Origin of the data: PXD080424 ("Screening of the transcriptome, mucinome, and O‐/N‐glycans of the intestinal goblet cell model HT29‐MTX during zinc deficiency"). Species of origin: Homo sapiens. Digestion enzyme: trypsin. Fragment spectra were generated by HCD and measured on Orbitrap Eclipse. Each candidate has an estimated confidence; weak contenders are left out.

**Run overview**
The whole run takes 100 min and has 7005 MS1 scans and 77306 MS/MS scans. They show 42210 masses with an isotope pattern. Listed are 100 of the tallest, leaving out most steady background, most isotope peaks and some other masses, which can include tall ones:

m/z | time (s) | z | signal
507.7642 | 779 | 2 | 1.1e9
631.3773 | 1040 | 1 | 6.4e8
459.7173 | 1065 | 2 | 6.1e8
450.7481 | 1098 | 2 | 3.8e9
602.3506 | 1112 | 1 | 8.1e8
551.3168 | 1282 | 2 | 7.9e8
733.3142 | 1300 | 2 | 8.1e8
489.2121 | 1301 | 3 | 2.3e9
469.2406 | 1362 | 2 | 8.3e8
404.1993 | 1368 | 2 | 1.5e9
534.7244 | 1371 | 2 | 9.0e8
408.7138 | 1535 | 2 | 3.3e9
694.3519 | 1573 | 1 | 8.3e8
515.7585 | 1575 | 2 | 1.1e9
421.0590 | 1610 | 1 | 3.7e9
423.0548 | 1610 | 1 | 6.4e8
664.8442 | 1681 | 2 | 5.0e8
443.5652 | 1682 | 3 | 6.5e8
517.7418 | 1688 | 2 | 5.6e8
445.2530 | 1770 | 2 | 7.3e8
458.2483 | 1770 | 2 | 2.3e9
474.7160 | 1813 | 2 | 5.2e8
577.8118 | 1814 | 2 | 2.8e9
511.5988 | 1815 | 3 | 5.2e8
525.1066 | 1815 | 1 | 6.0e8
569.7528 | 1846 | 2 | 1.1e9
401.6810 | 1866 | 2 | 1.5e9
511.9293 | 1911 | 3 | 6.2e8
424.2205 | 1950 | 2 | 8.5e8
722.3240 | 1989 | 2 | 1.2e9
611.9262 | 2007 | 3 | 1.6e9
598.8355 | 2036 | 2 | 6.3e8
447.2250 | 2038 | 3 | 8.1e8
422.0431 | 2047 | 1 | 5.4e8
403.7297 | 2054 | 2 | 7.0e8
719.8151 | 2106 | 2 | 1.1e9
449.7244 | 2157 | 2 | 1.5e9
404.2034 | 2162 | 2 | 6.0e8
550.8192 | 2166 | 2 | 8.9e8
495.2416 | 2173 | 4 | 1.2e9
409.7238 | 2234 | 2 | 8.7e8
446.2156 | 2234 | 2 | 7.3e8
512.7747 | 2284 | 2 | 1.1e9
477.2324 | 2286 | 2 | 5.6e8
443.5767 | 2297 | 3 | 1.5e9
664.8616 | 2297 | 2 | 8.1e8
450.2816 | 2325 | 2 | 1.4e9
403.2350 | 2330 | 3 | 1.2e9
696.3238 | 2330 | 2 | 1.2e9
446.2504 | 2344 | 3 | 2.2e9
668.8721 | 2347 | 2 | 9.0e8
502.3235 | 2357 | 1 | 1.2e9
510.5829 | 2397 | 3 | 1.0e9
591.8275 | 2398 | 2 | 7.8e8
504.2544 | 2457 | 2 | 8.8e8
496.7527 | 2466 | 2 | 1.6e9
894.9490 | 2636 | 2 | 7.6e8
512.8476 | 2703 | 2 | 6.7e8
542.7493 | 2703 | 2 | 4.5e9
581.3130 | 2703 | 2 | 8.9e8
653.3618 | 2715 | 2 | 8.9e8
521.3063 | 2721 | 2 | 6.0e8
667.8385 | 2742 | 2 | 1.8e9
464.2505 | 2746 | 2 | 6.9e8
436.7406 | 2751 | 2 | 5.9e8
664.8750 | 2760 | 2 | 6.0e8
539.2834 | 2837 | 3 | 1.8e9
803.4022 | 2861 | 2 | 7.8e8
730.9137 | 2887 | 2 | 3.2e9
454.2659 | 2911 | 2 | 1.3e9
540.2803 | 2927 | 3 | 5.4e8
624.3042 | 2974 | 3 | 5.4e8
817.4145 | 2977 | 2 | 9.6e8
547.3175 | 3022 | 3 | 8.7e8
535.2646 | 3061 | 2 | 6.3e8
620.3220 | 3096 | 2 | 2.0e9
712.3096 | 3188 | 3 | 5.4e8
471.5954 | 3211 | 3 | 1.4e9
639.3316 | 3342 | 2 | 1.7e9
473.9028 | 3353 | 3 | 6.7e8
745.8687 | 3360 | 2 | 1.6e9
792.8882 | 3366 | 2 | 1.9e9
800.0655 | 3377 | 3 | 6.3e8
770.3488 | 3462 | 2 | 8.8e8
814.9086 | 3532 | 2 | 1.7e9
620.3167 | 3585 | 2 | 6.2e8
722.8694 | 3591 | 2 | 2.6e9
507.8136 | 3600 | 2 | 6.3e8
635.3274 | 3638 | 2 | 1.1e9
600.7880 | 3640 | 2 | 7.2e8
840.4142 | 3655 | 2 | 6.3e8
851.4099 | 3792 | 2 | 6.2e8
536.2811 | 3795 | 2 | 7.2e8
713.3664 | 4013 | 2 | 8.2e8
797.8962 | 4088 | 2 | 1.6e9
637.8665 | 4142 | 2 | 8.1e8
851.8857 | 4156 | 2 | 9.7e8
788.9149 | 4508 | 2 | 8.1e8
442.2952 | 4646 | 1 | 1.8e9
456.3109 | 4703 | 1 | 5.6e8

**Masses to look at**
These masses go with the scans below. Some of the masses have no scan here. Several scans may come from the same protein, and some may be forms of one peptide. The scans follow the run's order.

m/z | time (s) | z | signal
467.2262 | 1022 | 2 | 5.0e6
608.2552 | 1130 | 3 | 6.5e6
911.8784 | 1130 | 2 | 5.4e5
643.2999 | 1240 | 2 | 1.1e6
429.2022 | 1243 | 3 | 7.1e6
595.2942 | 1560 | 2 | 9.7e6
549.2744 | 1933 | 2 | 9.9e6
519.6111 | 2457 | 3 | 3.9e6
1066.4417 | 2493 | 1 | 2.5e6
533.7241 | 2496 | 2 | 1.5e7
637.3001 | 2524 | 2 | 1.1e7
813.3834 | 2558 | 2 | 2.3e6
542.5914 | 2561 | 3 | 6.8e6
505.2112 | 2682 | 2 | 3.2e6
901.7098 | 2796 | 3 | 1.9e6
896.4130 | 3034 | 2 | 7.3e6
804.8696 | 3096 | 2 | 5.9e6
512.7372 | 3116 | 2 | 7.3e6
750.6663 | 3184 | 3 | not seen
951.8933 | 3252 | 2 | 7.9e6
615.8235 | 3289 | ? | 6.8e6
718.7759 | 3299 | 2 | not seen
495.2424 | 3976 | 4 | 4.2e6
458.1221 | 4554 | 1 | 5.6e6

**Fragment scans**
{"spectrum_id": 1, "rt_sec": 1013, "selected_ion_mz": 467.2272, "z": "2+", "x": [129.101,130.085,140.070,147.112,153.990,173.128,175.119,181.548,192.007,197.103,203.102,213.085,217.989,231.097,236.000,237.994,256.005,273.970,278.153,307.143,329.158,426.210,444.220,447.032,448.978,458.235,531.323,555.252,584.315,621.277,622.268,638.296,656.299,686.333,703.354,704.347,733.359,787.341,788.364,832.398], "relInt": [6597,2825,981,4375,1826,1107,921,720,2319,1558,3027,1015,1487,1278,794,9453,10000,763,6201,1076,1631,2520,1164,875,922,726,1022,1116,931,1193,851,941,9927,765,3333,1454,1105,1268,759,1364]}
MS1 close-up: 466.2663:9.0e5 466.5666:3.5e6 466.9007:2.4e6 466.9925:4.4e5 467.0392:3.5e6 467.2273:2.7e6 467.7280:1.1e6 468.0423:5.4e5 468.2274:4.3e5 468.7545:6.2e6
Top candidate: TEGRPDMK
How sure: 99%
Other candidates: none close
Protein: Apolipoprotein M (APOM, O95445)
Peaks accounted for: y1 = 147.11, y2 = 278.15, y6 = 703.35, y7 = 832.40, b2 = 231.10, b4 = 444.22, b6 = 656.30, b7 = 787.34, y1-H2O = 129.10, y1-NH3 = 130.09, y6-NH3 = 686.33, b2-H2O = 213.09, b4-H2O = 426.21, a2 = 203.10

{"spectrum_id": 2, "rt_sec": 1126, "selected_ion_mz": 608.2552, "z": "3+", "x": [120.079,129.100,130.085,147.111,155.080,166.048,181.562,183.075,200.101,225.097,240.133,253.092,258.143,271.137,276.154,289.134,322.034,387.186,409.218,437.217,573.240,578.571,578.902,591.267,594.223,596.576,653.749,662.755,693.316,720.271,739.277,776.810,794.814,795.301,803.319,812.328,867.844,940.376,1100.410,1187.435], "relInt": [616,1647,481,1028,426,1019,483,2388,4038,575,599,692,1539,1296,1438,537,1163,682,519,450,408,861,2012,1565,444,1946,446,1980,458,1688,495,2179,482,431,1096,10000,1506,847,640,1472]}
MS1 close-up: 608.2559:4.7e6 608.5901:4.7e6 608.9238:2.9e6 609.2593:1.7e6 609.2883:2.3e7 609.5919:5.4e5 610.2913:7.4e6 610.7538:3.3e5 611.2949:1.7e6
Top candidate: AQALDHSC[Carbamidomethyl]SC[Carbamidomethyl]C[Carbamidomethyl]KEEK
How sure: 99%
Other candidates: none close
Protein: Mucin-2 (MUC2, Q02817)
Peaks accounted for: y1 = 147.11, y2 = 276.15, y5 = 693.32, y7 = 940.38, y8 = 1100.41, y9 = 1187.44, y9²⁺ = 594.22, y10²⁺ = 662.76, y11²⁺ = 720.27, y12²⁺ = 776.81, y13²⁺ = 812.33, b2 = 200.10, b3 = 271.14, y1-H2O = 129.10, y1-NH3 = 130.09, y2-H2O = 258.14, y3-H2O = 387.19, y10-H2O²⁺ = 653.75, y13-H2O²⁺ = 803.32, y14-NH3²⁺ = 867.84, b2-NH3 = 183.08, HS internal = 225.10, DH internal = 253.09

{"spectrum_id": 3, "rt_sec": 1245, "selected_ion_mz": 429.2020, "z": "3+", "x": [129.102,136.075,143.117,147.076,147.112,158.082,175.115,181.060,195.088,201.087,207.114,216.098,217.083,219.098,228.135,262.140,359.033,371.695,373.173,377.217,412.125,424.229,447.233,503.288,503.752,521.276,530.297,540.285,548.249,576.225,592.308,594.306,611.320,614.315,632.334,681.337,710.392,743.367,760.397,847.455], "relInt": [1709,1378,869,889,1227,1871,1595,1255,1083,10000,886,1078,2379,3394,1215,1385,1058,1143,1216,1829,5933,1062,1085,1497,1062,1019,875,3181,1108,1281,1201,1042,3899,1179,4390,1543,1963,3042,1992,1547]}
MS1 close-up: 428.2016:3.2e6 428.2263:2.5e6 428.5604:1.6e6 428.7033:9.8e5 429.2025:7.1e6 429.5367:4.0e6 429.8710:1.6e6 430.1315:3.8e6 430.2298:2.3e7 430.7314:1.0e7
Top candidate: DEGHHVAYTTR
How sure: 99%
Other candidates: none close
Protein: Mucin-2 (MUC2, Q02817)
Peaks accounted for: y3 = 377.22, y4 = 540.29, y5 = 611.32, y6 = 710.39, y7 = 847.46, y7²⁺ = 424.23, y9²⁺ = 521.28, b5 = 576.23, y5-NH3 = 594.31, a2 = 217.08, Y immonium = 136.08

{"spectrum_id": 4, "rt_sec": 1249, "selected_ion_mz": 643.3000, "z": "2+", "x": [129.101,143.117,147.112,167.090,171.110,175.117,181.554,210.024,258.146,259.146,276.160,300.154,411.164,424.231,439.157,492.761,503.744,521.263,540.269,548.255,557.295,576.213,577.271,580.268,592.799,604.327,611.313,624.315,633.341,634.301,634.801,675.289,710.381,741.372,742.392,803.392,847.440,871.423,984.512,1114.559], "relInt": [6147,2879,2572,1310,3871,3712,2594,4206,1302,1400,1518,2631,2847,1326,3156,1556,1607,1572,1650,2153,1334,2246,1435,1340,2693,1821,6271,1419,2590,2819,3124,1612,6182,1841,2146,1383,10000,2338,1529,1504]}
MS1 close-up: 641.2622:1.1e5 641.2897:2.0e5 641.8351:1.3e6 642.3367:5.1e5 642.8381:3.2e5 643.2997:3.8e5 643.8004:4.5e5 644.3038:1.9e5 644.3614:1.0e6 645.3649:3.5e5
Same neutral mass as scan 3, at another charge and at about the same time. The peaks in common include that scan's b5, y5, y6, y7, y7²⁺ and y9²⁺.
Top candidate: DEGHHVAYTTR
How sure: 99%
Other candidates: none close
Protein: Mucin-2 (MUC2, Q02817)
Peaks accounted for: y1 = 175.12, y4 = 540.27, y5 = 611.31, y6 = 710.38, y7 = 847.44, y7²⁺ = 424.23, y8 = 984.51, y8²⁺ = 492.76, y9²⁺ = 521.26, b4 = 439.16, b5 = 576.21, b6 = 675.29, y10-NH3²⁺ = 577.27, a4 = 411.16, prec-H2O²⁺ = 634.30, VA-CO internal = 143.12, VA internal = 171.11, prec-H2O²⁺ M+1 = 634.80

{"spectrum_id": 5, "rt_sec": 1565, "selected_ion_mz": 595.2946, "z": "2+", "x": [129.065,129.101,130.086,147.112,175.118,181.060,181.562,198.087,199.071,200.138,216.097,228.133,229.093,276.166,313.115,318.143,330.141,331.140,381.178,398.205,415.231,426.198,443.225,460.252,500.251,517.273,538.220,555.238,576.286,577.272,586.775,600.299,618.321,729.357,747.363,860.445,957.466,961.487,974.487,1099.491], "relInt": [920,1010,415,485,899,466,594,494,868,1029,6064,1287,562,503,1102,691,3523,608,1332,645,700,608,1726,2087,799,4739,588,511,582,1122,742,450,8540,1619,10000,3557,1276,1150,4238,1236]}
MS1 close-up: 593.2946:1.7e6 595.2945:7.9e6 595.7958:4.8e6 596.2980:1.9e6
Top candidate: TNNLETGPSTR
How sure: 99%
Other candidates: none close
Protein: Villin-1 (VIL1, P09327)
Peaks accounted for: y1 = 175.12, y2 = 276.17, y4 = 460.25, y5 = 517.27, y6 = 618.32, y7 = 747.36, y8 = 860.45, y9 = 974.49, b2 = 216.10, b3 = 330.14, b4 = 443.23, y5-NH3 = 500.25, y7-H2O = 729.36, y9-NH3 = 957.47, b2-H2O = 198.09, b2-NH3 = 199.07, b3-NH3 = 313.12, b4-NH3 = 426.20, b5-NH3 = 555.24, a4 = 415.23, prec-NH3²⁺ = 586.78, NL-CO internal = 200.14, NL internal = 228.13, NN internal = 229.09

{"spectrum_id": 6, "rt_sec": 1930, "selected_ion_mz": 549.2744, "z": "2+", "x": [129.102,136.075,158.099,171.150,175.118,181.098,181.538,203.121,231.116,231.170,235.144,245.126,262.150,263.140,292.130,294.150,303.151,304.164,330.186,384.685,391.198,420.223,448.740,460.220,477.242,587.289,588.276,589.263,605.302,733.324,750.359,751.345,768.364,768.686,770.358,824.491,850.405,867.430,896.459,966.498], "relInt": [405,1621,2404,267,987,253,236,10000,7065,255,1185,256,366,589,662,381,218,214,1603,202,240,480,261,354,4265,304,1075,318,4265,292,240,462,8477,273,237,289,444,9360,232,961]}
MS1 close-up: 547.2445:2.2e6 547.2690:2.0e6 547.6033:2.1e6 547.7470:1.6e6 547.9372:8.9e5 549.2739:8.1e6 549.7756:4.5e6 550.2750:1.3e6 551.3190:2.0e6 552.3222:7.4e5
Top candidate: MVVYQGGTSR
How sure: 99%
Other candidates: none close
Protein: Villin-1 (VIL1, P09327)
Peaks accounted for: y1 = 175.12, y2 = 262.15, y4 = 420.22, y5 = 477.24, y6 = 605.30, y6²⁺ = 303.15, y7 = 768.36, y7²⁺ = 384.69, y8 = 867.43, y9 = 966.50, b2 = 231.12, b3 = 330.19, y2-NH3 = 245.13, y5-NH3 = 460.22, y6-H2O = 587.29, y6-NH3 = 588.28, y6-H2O²⁺ = 294.15, y7-H2O = 750.36, y7-NH3 = 751.35, y8-NH3 = 850.41, a2 = 203.12, VY-CO internal = 235.14, VY internal = 263.14, YQ internal = 292.13, VYQ internal = 391.20, Y immonium = 136.08

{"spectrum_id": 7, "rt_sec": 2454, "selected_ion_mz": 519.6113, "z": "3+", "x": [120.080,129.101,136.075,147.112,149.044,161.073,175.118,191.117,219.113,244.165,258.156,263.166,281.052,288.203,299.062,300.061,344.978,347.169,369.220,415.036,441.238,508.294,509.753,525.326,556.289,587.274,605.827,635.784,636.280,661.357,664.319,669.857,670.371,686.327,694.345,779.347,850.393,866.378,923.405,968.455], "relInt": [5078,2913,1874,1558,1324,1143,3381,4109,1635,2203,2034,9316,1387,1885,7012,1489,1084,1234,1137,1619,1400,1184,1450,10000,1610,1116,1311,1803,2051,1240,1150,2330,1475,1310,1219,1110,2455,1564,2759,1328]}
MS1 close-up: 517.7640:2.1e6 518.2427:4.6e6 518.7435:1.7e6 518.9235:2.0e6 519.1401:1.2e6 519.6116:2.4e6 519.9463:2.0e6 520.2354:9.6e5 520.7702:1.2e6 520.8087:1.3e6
Top candidate: AFQVIETQDPPRR
How sure: 90%
Other candidates: none close
Protein: Indian hedgehog protein (IHH, Q14623)
Peaks accounted for: y1 = 175.12, y4 = 525.33, y4²⁺ = 263.17, y9²⁺ = 556.29, y10²⁺ = 605.83, y11²⁺ = 669.86, b2 = 219.11, b3 = 347.17, y4-NH3 = 508.29, a2 = 191.12, F immonium = 120.08

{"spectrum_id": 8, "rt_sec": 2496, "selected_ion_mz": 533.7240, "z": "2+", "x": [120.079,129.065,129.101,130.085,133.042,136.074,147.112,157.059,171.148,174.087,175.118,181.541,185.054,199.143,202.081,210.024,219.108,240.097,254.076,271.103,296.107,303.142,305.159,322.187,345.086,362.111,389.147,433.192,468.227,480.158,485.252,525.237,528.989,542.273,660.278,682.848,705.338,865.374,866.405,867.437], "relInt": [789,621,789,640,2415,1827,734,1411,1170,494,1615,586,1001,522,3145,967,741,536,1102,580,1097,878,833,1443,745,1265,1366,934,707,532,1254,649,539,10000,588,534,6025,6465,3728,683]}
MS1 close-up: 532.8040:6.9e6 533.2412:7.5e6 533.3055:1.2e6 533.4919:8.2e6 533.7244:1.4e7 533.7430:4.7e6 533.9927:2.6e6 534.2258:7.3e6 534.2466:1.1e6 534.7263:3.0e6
Top candidate: SNC[Carbamidomethyl]YGYFR
How sure: 99%
Other candidates: none close
Protein: Regenerating islet-derived protein 4 (REG4, Q9BYZ8)
Peaks accounted for: y1 = 175.12, y2 = 322.19, y3 = 485.25, y4 = 542.27, y5 = 705.34, y6 = 865.37, y6²⁺ = 433.19, b2 = 202.08, b3 = 362.11, y2-NH3 = 305.16, y3-NH3 = 468.23, y4-NH3 = 525.24, b2-NH3 = 185.05, b3-NH3 = 345.09, a2 = 174.09, F immonium = 120.08, C(cam) immonium = 133.04, Y immonium = 136.07

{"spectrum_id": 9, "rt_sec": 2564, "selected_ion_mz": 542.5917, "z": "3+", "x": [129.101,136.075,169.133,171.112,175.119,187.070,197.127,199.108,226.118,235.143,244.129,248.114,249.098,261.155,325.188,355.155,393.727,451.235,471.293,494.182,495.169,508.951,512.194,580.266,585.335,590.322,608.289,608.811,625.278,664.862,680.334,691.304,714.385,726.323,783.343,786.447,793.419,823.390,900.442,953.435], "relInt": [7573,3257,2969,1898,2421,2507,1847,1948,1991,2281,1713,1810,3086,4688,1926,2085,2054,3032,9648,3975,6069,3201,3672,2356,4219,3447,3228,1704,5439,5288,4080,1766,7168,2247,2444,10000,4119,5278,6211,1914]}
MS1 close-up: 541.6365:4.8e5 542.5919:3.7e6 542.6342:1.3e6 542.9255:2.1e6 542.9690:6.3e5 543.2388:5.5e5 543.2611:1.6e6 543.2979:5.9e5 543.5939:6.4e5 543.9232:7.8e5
Top candidate: QHMDITGEENPLNK
How sure: 99%
Other candidates: none close
Protein: Aminopeptidase B (RNPEP, Q9H4A4)
Peaks accounted for: y2 = 261.16, y4 = 471.29, y5 = 585.34, y8 = 900.44, b4 = 512.19, b5 = 625.28, b6 = 726.32, b7 = 783.34, y1-H2O = 129.10, y2-NH3 = 244.13, b2-H2O = 248.11, b2-NH3 = 249.10, b4-H2O = 494.18, b4-NH3 = 495.17, b6-NH3²⁺ = 355.16, GE internal = 187.07, NPL internal = 325.19

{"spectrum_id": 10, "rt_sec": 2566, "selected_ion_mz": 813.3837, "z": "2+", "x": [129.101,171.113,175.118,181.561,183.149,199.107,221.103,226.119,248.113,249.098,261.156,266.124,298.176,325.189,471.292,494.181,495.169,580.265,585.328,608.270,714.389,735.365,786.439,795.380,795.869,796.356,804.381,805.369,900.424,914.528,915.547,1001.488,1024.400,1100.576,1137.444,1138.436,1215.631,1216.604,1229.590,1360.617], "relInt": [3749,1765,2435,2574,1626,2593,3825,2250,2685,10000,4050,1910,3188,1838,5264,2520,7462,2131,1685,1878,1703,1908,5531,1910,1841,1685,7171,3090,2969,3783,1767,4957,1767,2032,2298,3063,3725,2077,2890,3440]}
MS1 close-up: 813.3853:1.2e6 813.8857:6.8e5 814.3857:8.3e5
The same neutral mass as scan 9, at another charge and at about the same time. The peaks in common include that scan's y2, y4 and y5.
Top candidate: QHMDITGEENPLNK
How sure: 99%
Other candidates: none close
Protein: Aminopeptidase B (RNPEP, Q9H4A4)
Peaks accounted for: y2 = 261.16, y4 = 471.29, y5 = 585.33, y6 = 714.39, y9 = 1001.49, y11 = 1229.59, y12 = 1360.62, b2 = 266.12, y1-H2O = 129.10, b2-H2O = 248.11, b2-NH3 = 249.10, b4-H2O = 494.18, b4-NH3 = 495.17, b9-NH3 = 1024.40, b10-H2O = 1137.44, b10-NH3 = 1138.44, prec-H2O²⁺ = 804.38, NPL internal = 325.19

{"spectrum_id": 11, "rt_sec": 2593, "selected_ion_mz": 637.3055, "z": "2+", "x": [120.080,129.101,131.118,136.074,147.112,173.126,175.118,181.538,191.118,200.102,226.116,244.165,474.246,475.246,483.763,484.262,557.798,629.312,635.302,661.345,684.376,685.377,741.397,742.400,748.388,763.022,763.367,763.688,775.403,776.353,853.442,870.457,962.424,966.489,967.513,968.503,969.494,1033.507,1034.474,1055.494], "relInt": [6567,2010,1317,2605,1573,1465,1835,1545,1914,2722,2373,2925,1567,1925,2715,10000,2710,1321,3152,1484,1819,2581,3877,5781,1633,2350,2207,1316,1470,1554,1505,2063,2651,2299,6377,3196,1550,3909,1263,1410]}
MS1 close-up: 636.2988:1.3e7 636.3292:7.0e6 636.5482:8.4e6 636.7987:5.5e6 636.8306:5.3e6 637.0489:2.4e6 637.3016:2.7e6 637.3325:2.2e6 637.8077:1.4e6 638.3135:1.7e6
Top candidate: none found

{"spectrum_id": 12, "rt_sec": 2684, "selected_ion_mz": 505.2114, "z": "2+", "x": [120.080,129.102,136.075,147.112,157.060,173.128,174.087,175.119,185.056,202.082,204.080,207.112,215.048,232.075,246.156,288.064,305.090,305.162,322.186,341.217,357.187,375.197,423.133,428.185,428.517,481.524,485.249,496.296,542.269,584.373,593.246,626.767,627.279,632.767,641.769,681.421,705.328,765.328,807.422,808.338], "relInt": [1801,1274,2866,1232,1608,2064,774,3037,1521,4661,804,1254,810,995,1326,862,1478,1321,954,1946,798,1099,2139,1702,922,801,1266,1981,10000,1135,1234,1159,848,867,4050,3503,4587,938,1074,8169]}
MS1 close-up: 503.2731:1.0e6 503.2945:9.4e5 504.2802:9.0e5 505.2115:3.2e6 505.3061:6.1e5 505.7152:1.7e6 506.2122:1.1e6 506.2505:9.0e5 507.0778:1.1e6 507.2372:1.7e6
Relative to scan 8, the neutral mass is about 57.03 Da lighter. Recurring here: scan 8's b2, y1, y2, y3, y4 and y5. Moved by the same mass: that scan's b3 to 305.09, y6 to 808.34.
Top candidate: SNCYGYFR
How sure: 99%
Other candidates: none close
Protein: Regenerating islet-derived protein 4 (REG4, Q9BYZ8)
Peaks accounted for: y1 = 175.12, y2 = 322.19, y3 = 485.25, y4 = 542.27, y5 = 705.33, y6 = 808.34, b2 = 202.08, b3 = 305.09, y2-NH3 = 305.16, b2-NH3 = 185.06, b3-NH3 = 288.06, a2 = 174.09, F immonium = 120.08, Y immonium = 136.08

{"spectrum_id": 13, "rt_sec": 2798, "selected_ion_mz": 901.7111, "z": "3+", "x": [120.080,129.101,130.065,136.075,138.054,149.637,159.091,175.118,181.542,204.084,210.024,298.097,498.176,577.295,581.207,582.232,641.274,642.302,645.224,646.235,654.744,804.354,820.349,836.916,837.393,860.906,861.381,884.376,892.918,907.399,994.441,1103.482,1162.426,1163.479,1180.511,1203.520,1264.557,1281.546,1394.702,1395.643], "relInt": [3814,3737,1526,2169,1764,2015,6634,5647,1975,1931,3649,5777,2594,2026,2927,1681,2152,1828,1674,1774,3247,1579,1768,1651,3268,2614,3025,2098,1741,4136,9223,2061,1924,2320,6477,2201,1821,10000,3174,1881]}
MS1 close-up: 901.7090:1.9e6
Top candidate: HC[Carbamidomethyl]AEM[Oxidation]SSNNNFLTWSSNEC[Carbamidomethyl]NKR picked at isotope +1
How sure: 99%
Other candidates: none close
Protein: Regenerating islet-derived protein 4 (REG4, Q9BYZ8)
Peaks accounted for: y1 = 175.12, y4 = 577.30, y7 = 907.40, y8 = 994.44, y9 = 1180.51, y10 = 1281.55, y10²⁺ = 641.27, b2 = 298.10, b4 = 498.18, b5 = 645.22, b10²⁺ = 581.21, b11²⁺ = 654.74, y9-NH3 = 1163.48, y10-NH3 = 1264.56, b11-NH3²⁺ = 646.24, F immonium = 120.08, W immonium = 159.09

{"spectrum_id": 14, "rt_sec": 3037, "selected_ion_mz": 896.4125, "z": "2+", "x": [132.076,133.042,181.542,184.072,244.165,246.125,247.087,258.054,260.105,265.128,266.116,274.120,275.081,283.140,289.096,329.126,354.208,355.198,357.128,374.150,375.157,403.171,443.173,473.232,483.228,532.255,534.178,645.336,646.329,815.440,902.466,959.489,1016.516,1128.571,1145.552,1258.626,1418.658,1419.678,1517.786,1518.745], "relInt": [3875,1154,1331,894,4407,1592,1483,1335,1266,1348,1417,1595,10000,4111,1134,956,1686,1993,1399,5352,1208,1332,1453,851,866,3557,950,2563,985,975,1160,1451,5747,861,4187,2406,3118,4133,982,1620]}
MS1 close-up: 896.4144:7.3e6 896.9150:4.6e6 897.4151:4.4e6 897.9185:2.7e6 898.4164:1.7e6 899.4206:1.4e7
Top candidate: NC[Carbamidomethyl]VC[Carbamidomethyl]LEGGSGIIC[Carbamidomethyl]QPK
How sure: 99%
Other candidates: none close
Protein: Mucin-2 (MUC2, Q02817)
Peaks accounted for: y2 = 244.17, y4 = 532.26, y5 = 645.34, y7 = 815.44, y8 = 902.47, y9 = 959.49, y10 = 1016.52, y11 = 1145.55, y12 = 1258.63, y13 = 1418.66, b2 = 275.08, b3 = 374.15, b4 = 534.18, y3-NH3 = 355.20, b2-NH3 = 258.05, b3-NH3 = 357.13, a2 = 247.09, C[Carbamidomethyl]L-CO internal = 246.13, C[Carbamidomethyl]V internal = 260.11, C[Carbamidomethyl]L internal = 274.12, C[Carbamidomethyl]Q internal = 289.10, C(cam) immonium = 133.04

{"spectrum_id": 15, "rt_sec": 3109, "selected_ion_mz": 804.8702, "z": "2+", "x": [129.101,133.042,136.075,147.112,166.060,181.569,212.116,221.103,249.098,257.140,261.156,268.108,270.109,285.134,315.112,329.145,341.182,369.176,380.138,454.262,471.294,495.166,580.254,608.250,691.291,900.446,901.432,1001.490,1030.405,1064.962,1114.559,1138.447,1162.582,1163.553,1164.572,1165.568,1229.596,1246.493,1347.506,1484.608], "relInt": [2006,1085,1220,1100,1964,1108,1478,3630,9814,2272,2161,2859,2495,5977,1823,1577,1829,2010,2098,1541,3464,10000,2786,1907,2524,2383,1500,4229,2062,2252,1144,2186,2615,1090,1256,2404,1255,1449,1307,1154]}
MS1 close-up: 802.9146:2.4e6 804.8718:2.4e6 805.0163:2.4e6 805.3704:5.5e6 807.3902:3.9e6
Compared with scan 10, this peptide measures about 17.03 Da lighter. Recurring here: scan 10's y2, y4, y9 and y11. Moved by the same mass: scan 10's b2 to 249.10.
Top candidate: [Gln->pyro-Glu]-QHMDITGEENPLNK
How sure: 99%
Other candidates: none close
Protein: Aminopeptidase B (RNPEP, Q9H4A4)
Peaks accounted for: y1 = 147.11, y2 = 261.16, y4 = 471.29, y8 = 900.45, y9 = 1001.49, y11 = 1229.60, b2 = 249.10, b3 = 380.14, b4 = 495.17, b5 = 608.25, b10 = 1138.45, y1-H2O = 129.10, y4-NH3 = 454.26, b6-H2O = 691.29, a2 = 221.10, a5 = 580.25

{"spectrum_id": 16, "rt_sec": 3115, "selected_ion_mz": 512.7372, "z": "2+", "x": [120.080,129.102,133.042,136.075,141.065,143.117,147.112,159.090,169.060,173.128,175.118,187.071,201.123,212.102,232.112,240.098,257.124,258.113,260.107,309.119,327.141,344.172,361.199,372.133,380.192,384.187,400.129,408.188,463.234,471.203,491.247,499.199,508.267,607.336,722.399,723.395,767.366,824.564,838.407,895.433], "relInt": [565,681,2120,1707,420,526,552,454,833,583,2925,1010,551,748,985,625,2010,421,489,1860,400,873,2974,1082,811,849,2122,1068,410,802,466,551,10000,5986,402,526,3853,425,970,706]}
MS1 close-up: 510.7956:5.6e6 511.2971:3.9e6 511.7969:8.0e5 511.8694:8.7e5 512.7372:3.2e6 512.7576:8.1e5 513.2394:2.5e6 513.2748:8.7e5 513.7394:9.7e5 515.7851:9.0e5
Top candidate: EGAC[Carbamidomethyl]VFWR
How sure: 99%
Other candidates: none close
Protein: Mucin-2 (MUC2, Q02817)
Peaks accounted for: y1 = 175.12, y2 = 361.20, y3 = 508.27, y4 = 607.34, y5 = 767.37, y5²⁺ = 384.19, y6 = 838.41, y7 = 895.43, b2 = 187.07, y2-NH3 = 344.17, y3-NH3 = 491.25, b2-H2O = 169.06, b3-H2O = 240.10, b4-H2O = 400.13, b5-H2O = 499.20, C[Carbamidomethyl]V-CO internal = 232.11, C[Carbamidomethyl]V internal = 260.11, F immonium = 120.08, C(cam) immonium = 133.04, W immonium = 159.09

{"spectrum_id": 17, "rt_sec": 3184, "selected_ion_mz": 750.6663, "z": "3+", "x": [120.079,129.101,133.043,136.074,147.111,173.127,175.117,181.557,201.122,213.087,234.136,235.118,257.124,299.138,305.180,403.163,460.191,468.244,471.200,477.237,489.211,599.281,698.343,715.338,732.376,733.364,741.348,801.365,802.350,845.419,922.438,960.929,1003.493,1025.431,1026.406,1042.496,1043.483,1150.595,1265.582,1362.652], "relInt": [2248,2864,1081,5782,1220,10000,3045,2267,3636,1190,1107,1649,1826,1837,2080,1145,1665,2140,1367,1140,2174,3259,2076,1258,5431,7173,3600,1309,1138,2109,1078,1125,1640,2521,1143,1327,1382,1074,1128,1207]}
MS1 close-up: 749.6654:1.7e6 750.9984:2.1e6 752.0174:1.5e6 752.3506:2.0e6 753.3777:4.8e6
Top candidate: TVLMNHC[Carbamidomethyl]SGSC[Carbamidomethyl]GTFVMYSAK
How sure: 90%
Other candidates: none close
Protein: Mucin-2 (MUC2, Q02817)
Peaks accounted for: y1 = 147.11, y3 = 305.18, y4 = 468.24, y5 = 599.28, y6 = 698.34, y7 = 845.42, y9 = 1003.49, y18²⁺ = 1025.43, b2 = 201.12, y1-H2O = 129.10, a2 = 173.13, F immonium = 120.08, C(cam) immonium = 133.04, Y immonium = 136.07

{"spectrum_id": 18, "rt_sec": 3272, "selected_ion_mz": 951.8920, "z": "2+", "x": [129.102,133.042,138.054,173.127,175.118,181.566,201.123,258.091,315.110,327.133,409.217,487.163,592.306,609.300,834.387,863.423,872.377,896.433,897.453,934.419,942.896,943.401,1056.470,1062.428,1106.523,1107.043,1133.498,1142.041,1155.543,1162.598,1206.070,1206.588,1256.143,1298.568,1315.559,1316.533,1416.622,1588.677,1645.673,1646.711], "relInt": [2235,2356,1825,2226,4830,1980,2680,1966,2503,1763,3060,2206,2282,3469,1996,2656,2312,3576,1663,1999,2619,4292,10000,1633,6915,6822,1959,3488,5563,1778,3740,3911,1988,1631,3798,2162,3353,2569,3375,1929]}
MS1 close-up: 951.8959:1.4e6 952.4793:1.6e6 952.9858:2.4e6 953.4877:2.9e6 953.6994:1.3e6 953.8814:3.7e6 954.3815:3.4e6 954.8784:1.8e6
Top candidate: C[Carbamidomethyl]PGGDTC[Carbamidomethyl]VC[Carbamidomethyl]STVAEFSR
How sure: 99%
Other candidates: none close
Protein: Mucin-2 (MUC2, Q02817)
Peaks accounted for: y1 = 175.12, y3 = 409.22, y5 = 609.30, y8 = 896.43, y9 = 1056.47, y10 = 1155.54, y11 = 1315.56, y12 = 1416.62, y14 = 1588.68, y15 = 1645.67, b2 = 258.09, b3 = 315.11, b5 = 487.16, y11-NH3 = 1298.57, a1 = 133.04, prec-H2O²⁺ = 942.90, TV-CO internal = 173.13, TV internal = 201.12, prec-H2O²⁺ M+1 = 943.40

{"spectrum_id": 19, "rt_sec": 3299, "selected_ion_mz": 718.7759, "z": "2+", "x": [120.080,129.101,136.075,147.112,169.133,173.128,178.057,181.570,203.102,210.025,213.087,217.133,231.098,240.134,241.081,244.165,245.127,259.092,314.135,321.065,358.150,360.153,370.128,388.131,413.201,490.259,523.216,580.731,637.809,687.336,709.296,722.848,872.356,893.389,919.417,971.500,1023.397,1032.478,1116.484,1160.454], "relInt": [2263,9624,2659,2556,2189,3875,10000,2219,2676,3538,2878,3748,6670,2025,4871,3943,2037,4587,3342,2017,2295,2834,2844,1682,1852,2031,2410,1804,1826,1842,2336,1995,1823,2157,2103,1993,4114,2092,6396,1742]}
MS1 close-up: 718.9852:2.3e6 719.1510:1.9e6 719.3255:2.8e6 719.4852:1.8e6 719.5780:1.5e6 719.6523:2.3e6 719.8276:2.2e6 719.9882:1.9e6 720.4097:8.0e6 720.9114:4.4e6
Top candidate: C[Carbamidomethyl]C[Carbamidomethyl]PFYWC[Carbamidomethyl]ESK
How sure: 99%
Other candidates: none close
Protein: Mucin-2 (MUC2, Q02817)
Peaks accounted for: y1 = 147.11, y4 = 523.22, y5 = 709.30, y6 = 872.36, y8 = 1116.48, b2 = 321.07, y1-H2O = 129.10, F immonium = 120.08, Y immonium = 136.08

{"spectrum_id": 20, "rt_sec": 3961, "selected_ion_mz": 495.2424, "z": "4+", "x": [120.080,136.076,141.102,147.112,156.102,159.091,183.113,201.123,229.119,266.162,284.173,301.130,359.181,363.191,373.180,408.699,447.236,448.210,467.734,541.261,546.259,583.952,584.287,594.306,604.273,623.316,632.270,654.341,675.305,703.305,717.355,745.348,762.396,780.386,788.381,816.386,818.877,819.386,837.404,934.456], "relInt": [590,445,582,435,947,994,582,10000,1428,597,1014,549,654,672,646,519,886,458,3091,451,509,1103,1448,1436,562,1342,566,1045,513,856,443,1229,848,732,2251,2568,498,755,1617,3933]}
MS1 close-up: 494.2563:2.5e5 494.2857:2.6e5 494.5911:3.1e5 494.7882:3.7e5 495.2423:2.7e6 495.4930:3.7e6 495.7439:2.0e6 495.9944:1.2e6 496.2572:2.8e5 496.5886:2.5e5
Top candidate: DIIMRPSC[Carbamidomethyl]APGWFYHK
How sure: 99%
Other candidates: none close
Protein: Regenerating islet-derived protein 4 (REG4, Q9BYZ8)
Peaks accounted for: y1 = 147.11, y2 = 284.17, y3 = 447.24, y4 = 594.31, y5 = 780.39, y6 = 837.40, y7 = 934.46, y7²⁺ = 467.73, y11²⁺ = 675.31, y13²⁺ = 818.88, y13³⁺ = 546.26, y14³⁺ = 583.95, b2 = 229.12, y2-H2O = 266.16, a2 = 201.12, YH internal = 301.13, F immonium = 120.08, Y immonium = 136.08, W immonium = 159.09, y14³⁺ M+1 = 584.29, y13²⁺ M+1 = 819.39

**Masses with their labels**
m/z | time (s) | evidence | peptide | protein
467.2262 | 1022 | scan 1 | TEGRPDMK | APOM
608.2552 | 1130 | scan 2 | AQALDHSC[Carbamidomethyl]SC[Carbamidomethyl]C[Carbamidomethyl]KEEK | MUC2
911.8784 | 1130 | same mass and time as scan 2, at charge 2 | AQALDHSC[Carbamidomethyl]SC[Carbamidomethyl]C[Carbamidomethyl]KEEK | MUC2
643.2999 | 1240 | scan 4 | DEGHHVAYTTR | MUC2
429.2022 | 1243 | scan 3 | DEGHHVAYTTR | MUC2
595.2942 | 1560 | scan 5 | TNNLETGPSTR | VIL1
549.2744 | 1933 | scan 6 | MVVYQGGTSR | VIL1
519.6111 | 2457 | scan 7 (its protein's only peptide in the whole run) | AFQVIETQDPPRR | IHH (rests on one peptide)
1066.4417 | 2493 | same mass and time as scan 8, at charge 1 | SNC[Carbamidomethyl]YGYFR | REG4
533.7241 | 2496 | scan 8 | SNC[Carbamidomethyl]YGYFR | REG4
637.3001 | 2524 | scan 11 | no label | -
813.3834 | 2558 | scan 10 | QHMDITGEENPLNK | RNPEP
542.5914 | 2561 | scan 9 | QHMDITGEENPLNK | RNPEP
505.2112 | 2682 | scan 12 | SNCYGYFR | REG4
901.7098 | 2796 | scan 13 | HC[Carbamidomethyl]AEM[Oxidation]SSNNNFLTWSSNEC[Carbamidomethyl]NKR picked at isotope +1 | REG4
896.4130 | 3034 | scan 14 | NC[Carbamidomethyl]VC[Carbamidomethyl]LEGGSGIIC[Carbamidomethyl]QPK | MUC2
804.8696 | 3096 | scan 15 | [Gln->pyro-Glu]-QHMDITGEENPLNK | RNPEP
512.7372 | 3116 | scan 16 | EGAC[Carbamidomethyl]VFWR | MUC2
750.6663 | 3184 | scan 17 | TVLMNHC[Carbamidomethyl]SGSC[Carbamidomethyl]GTFVMYSAK | MUC2
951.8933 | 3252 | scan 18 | C[Carbamidomethyl]PGGDTC[Carbamidomethyl]VC[Carbamidomethyl]STVAEFSR | MUC2
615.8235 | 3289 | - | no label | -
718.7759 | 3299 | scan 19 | C[Carbamidomethyl]C[Carbamidomethyl]PFYWC[Carbamidomethyl]ESK | MUC2
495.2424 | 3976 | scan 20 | DIIMRPSC[Carbamidomethyl]APGWFYHK | REG4
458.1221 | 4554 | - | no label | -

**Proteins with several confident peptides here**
- Scans 2, 3, 4, 14, 16, 17, 18 and 19: 7 peptides of Mucin-2 (MUC2, Q02817). These scans cover residues 257-273, 942-952, 1105-1112, 4947-4962, 5024-5033 and 5202-5236 of its 5289 residues.
- Scans 5 and 6: 2 peptides of Villin-1 (VIL1, P09327). These scans cover residues 496-516 of its 827 residues.
- Scans 8, 12, 13 and 20: 3 peptides of Regenerating islet-derived protein 4 (REG4, Q9BYZ8). These scans cover residues 23-46 and 128-149 of its 158 residues.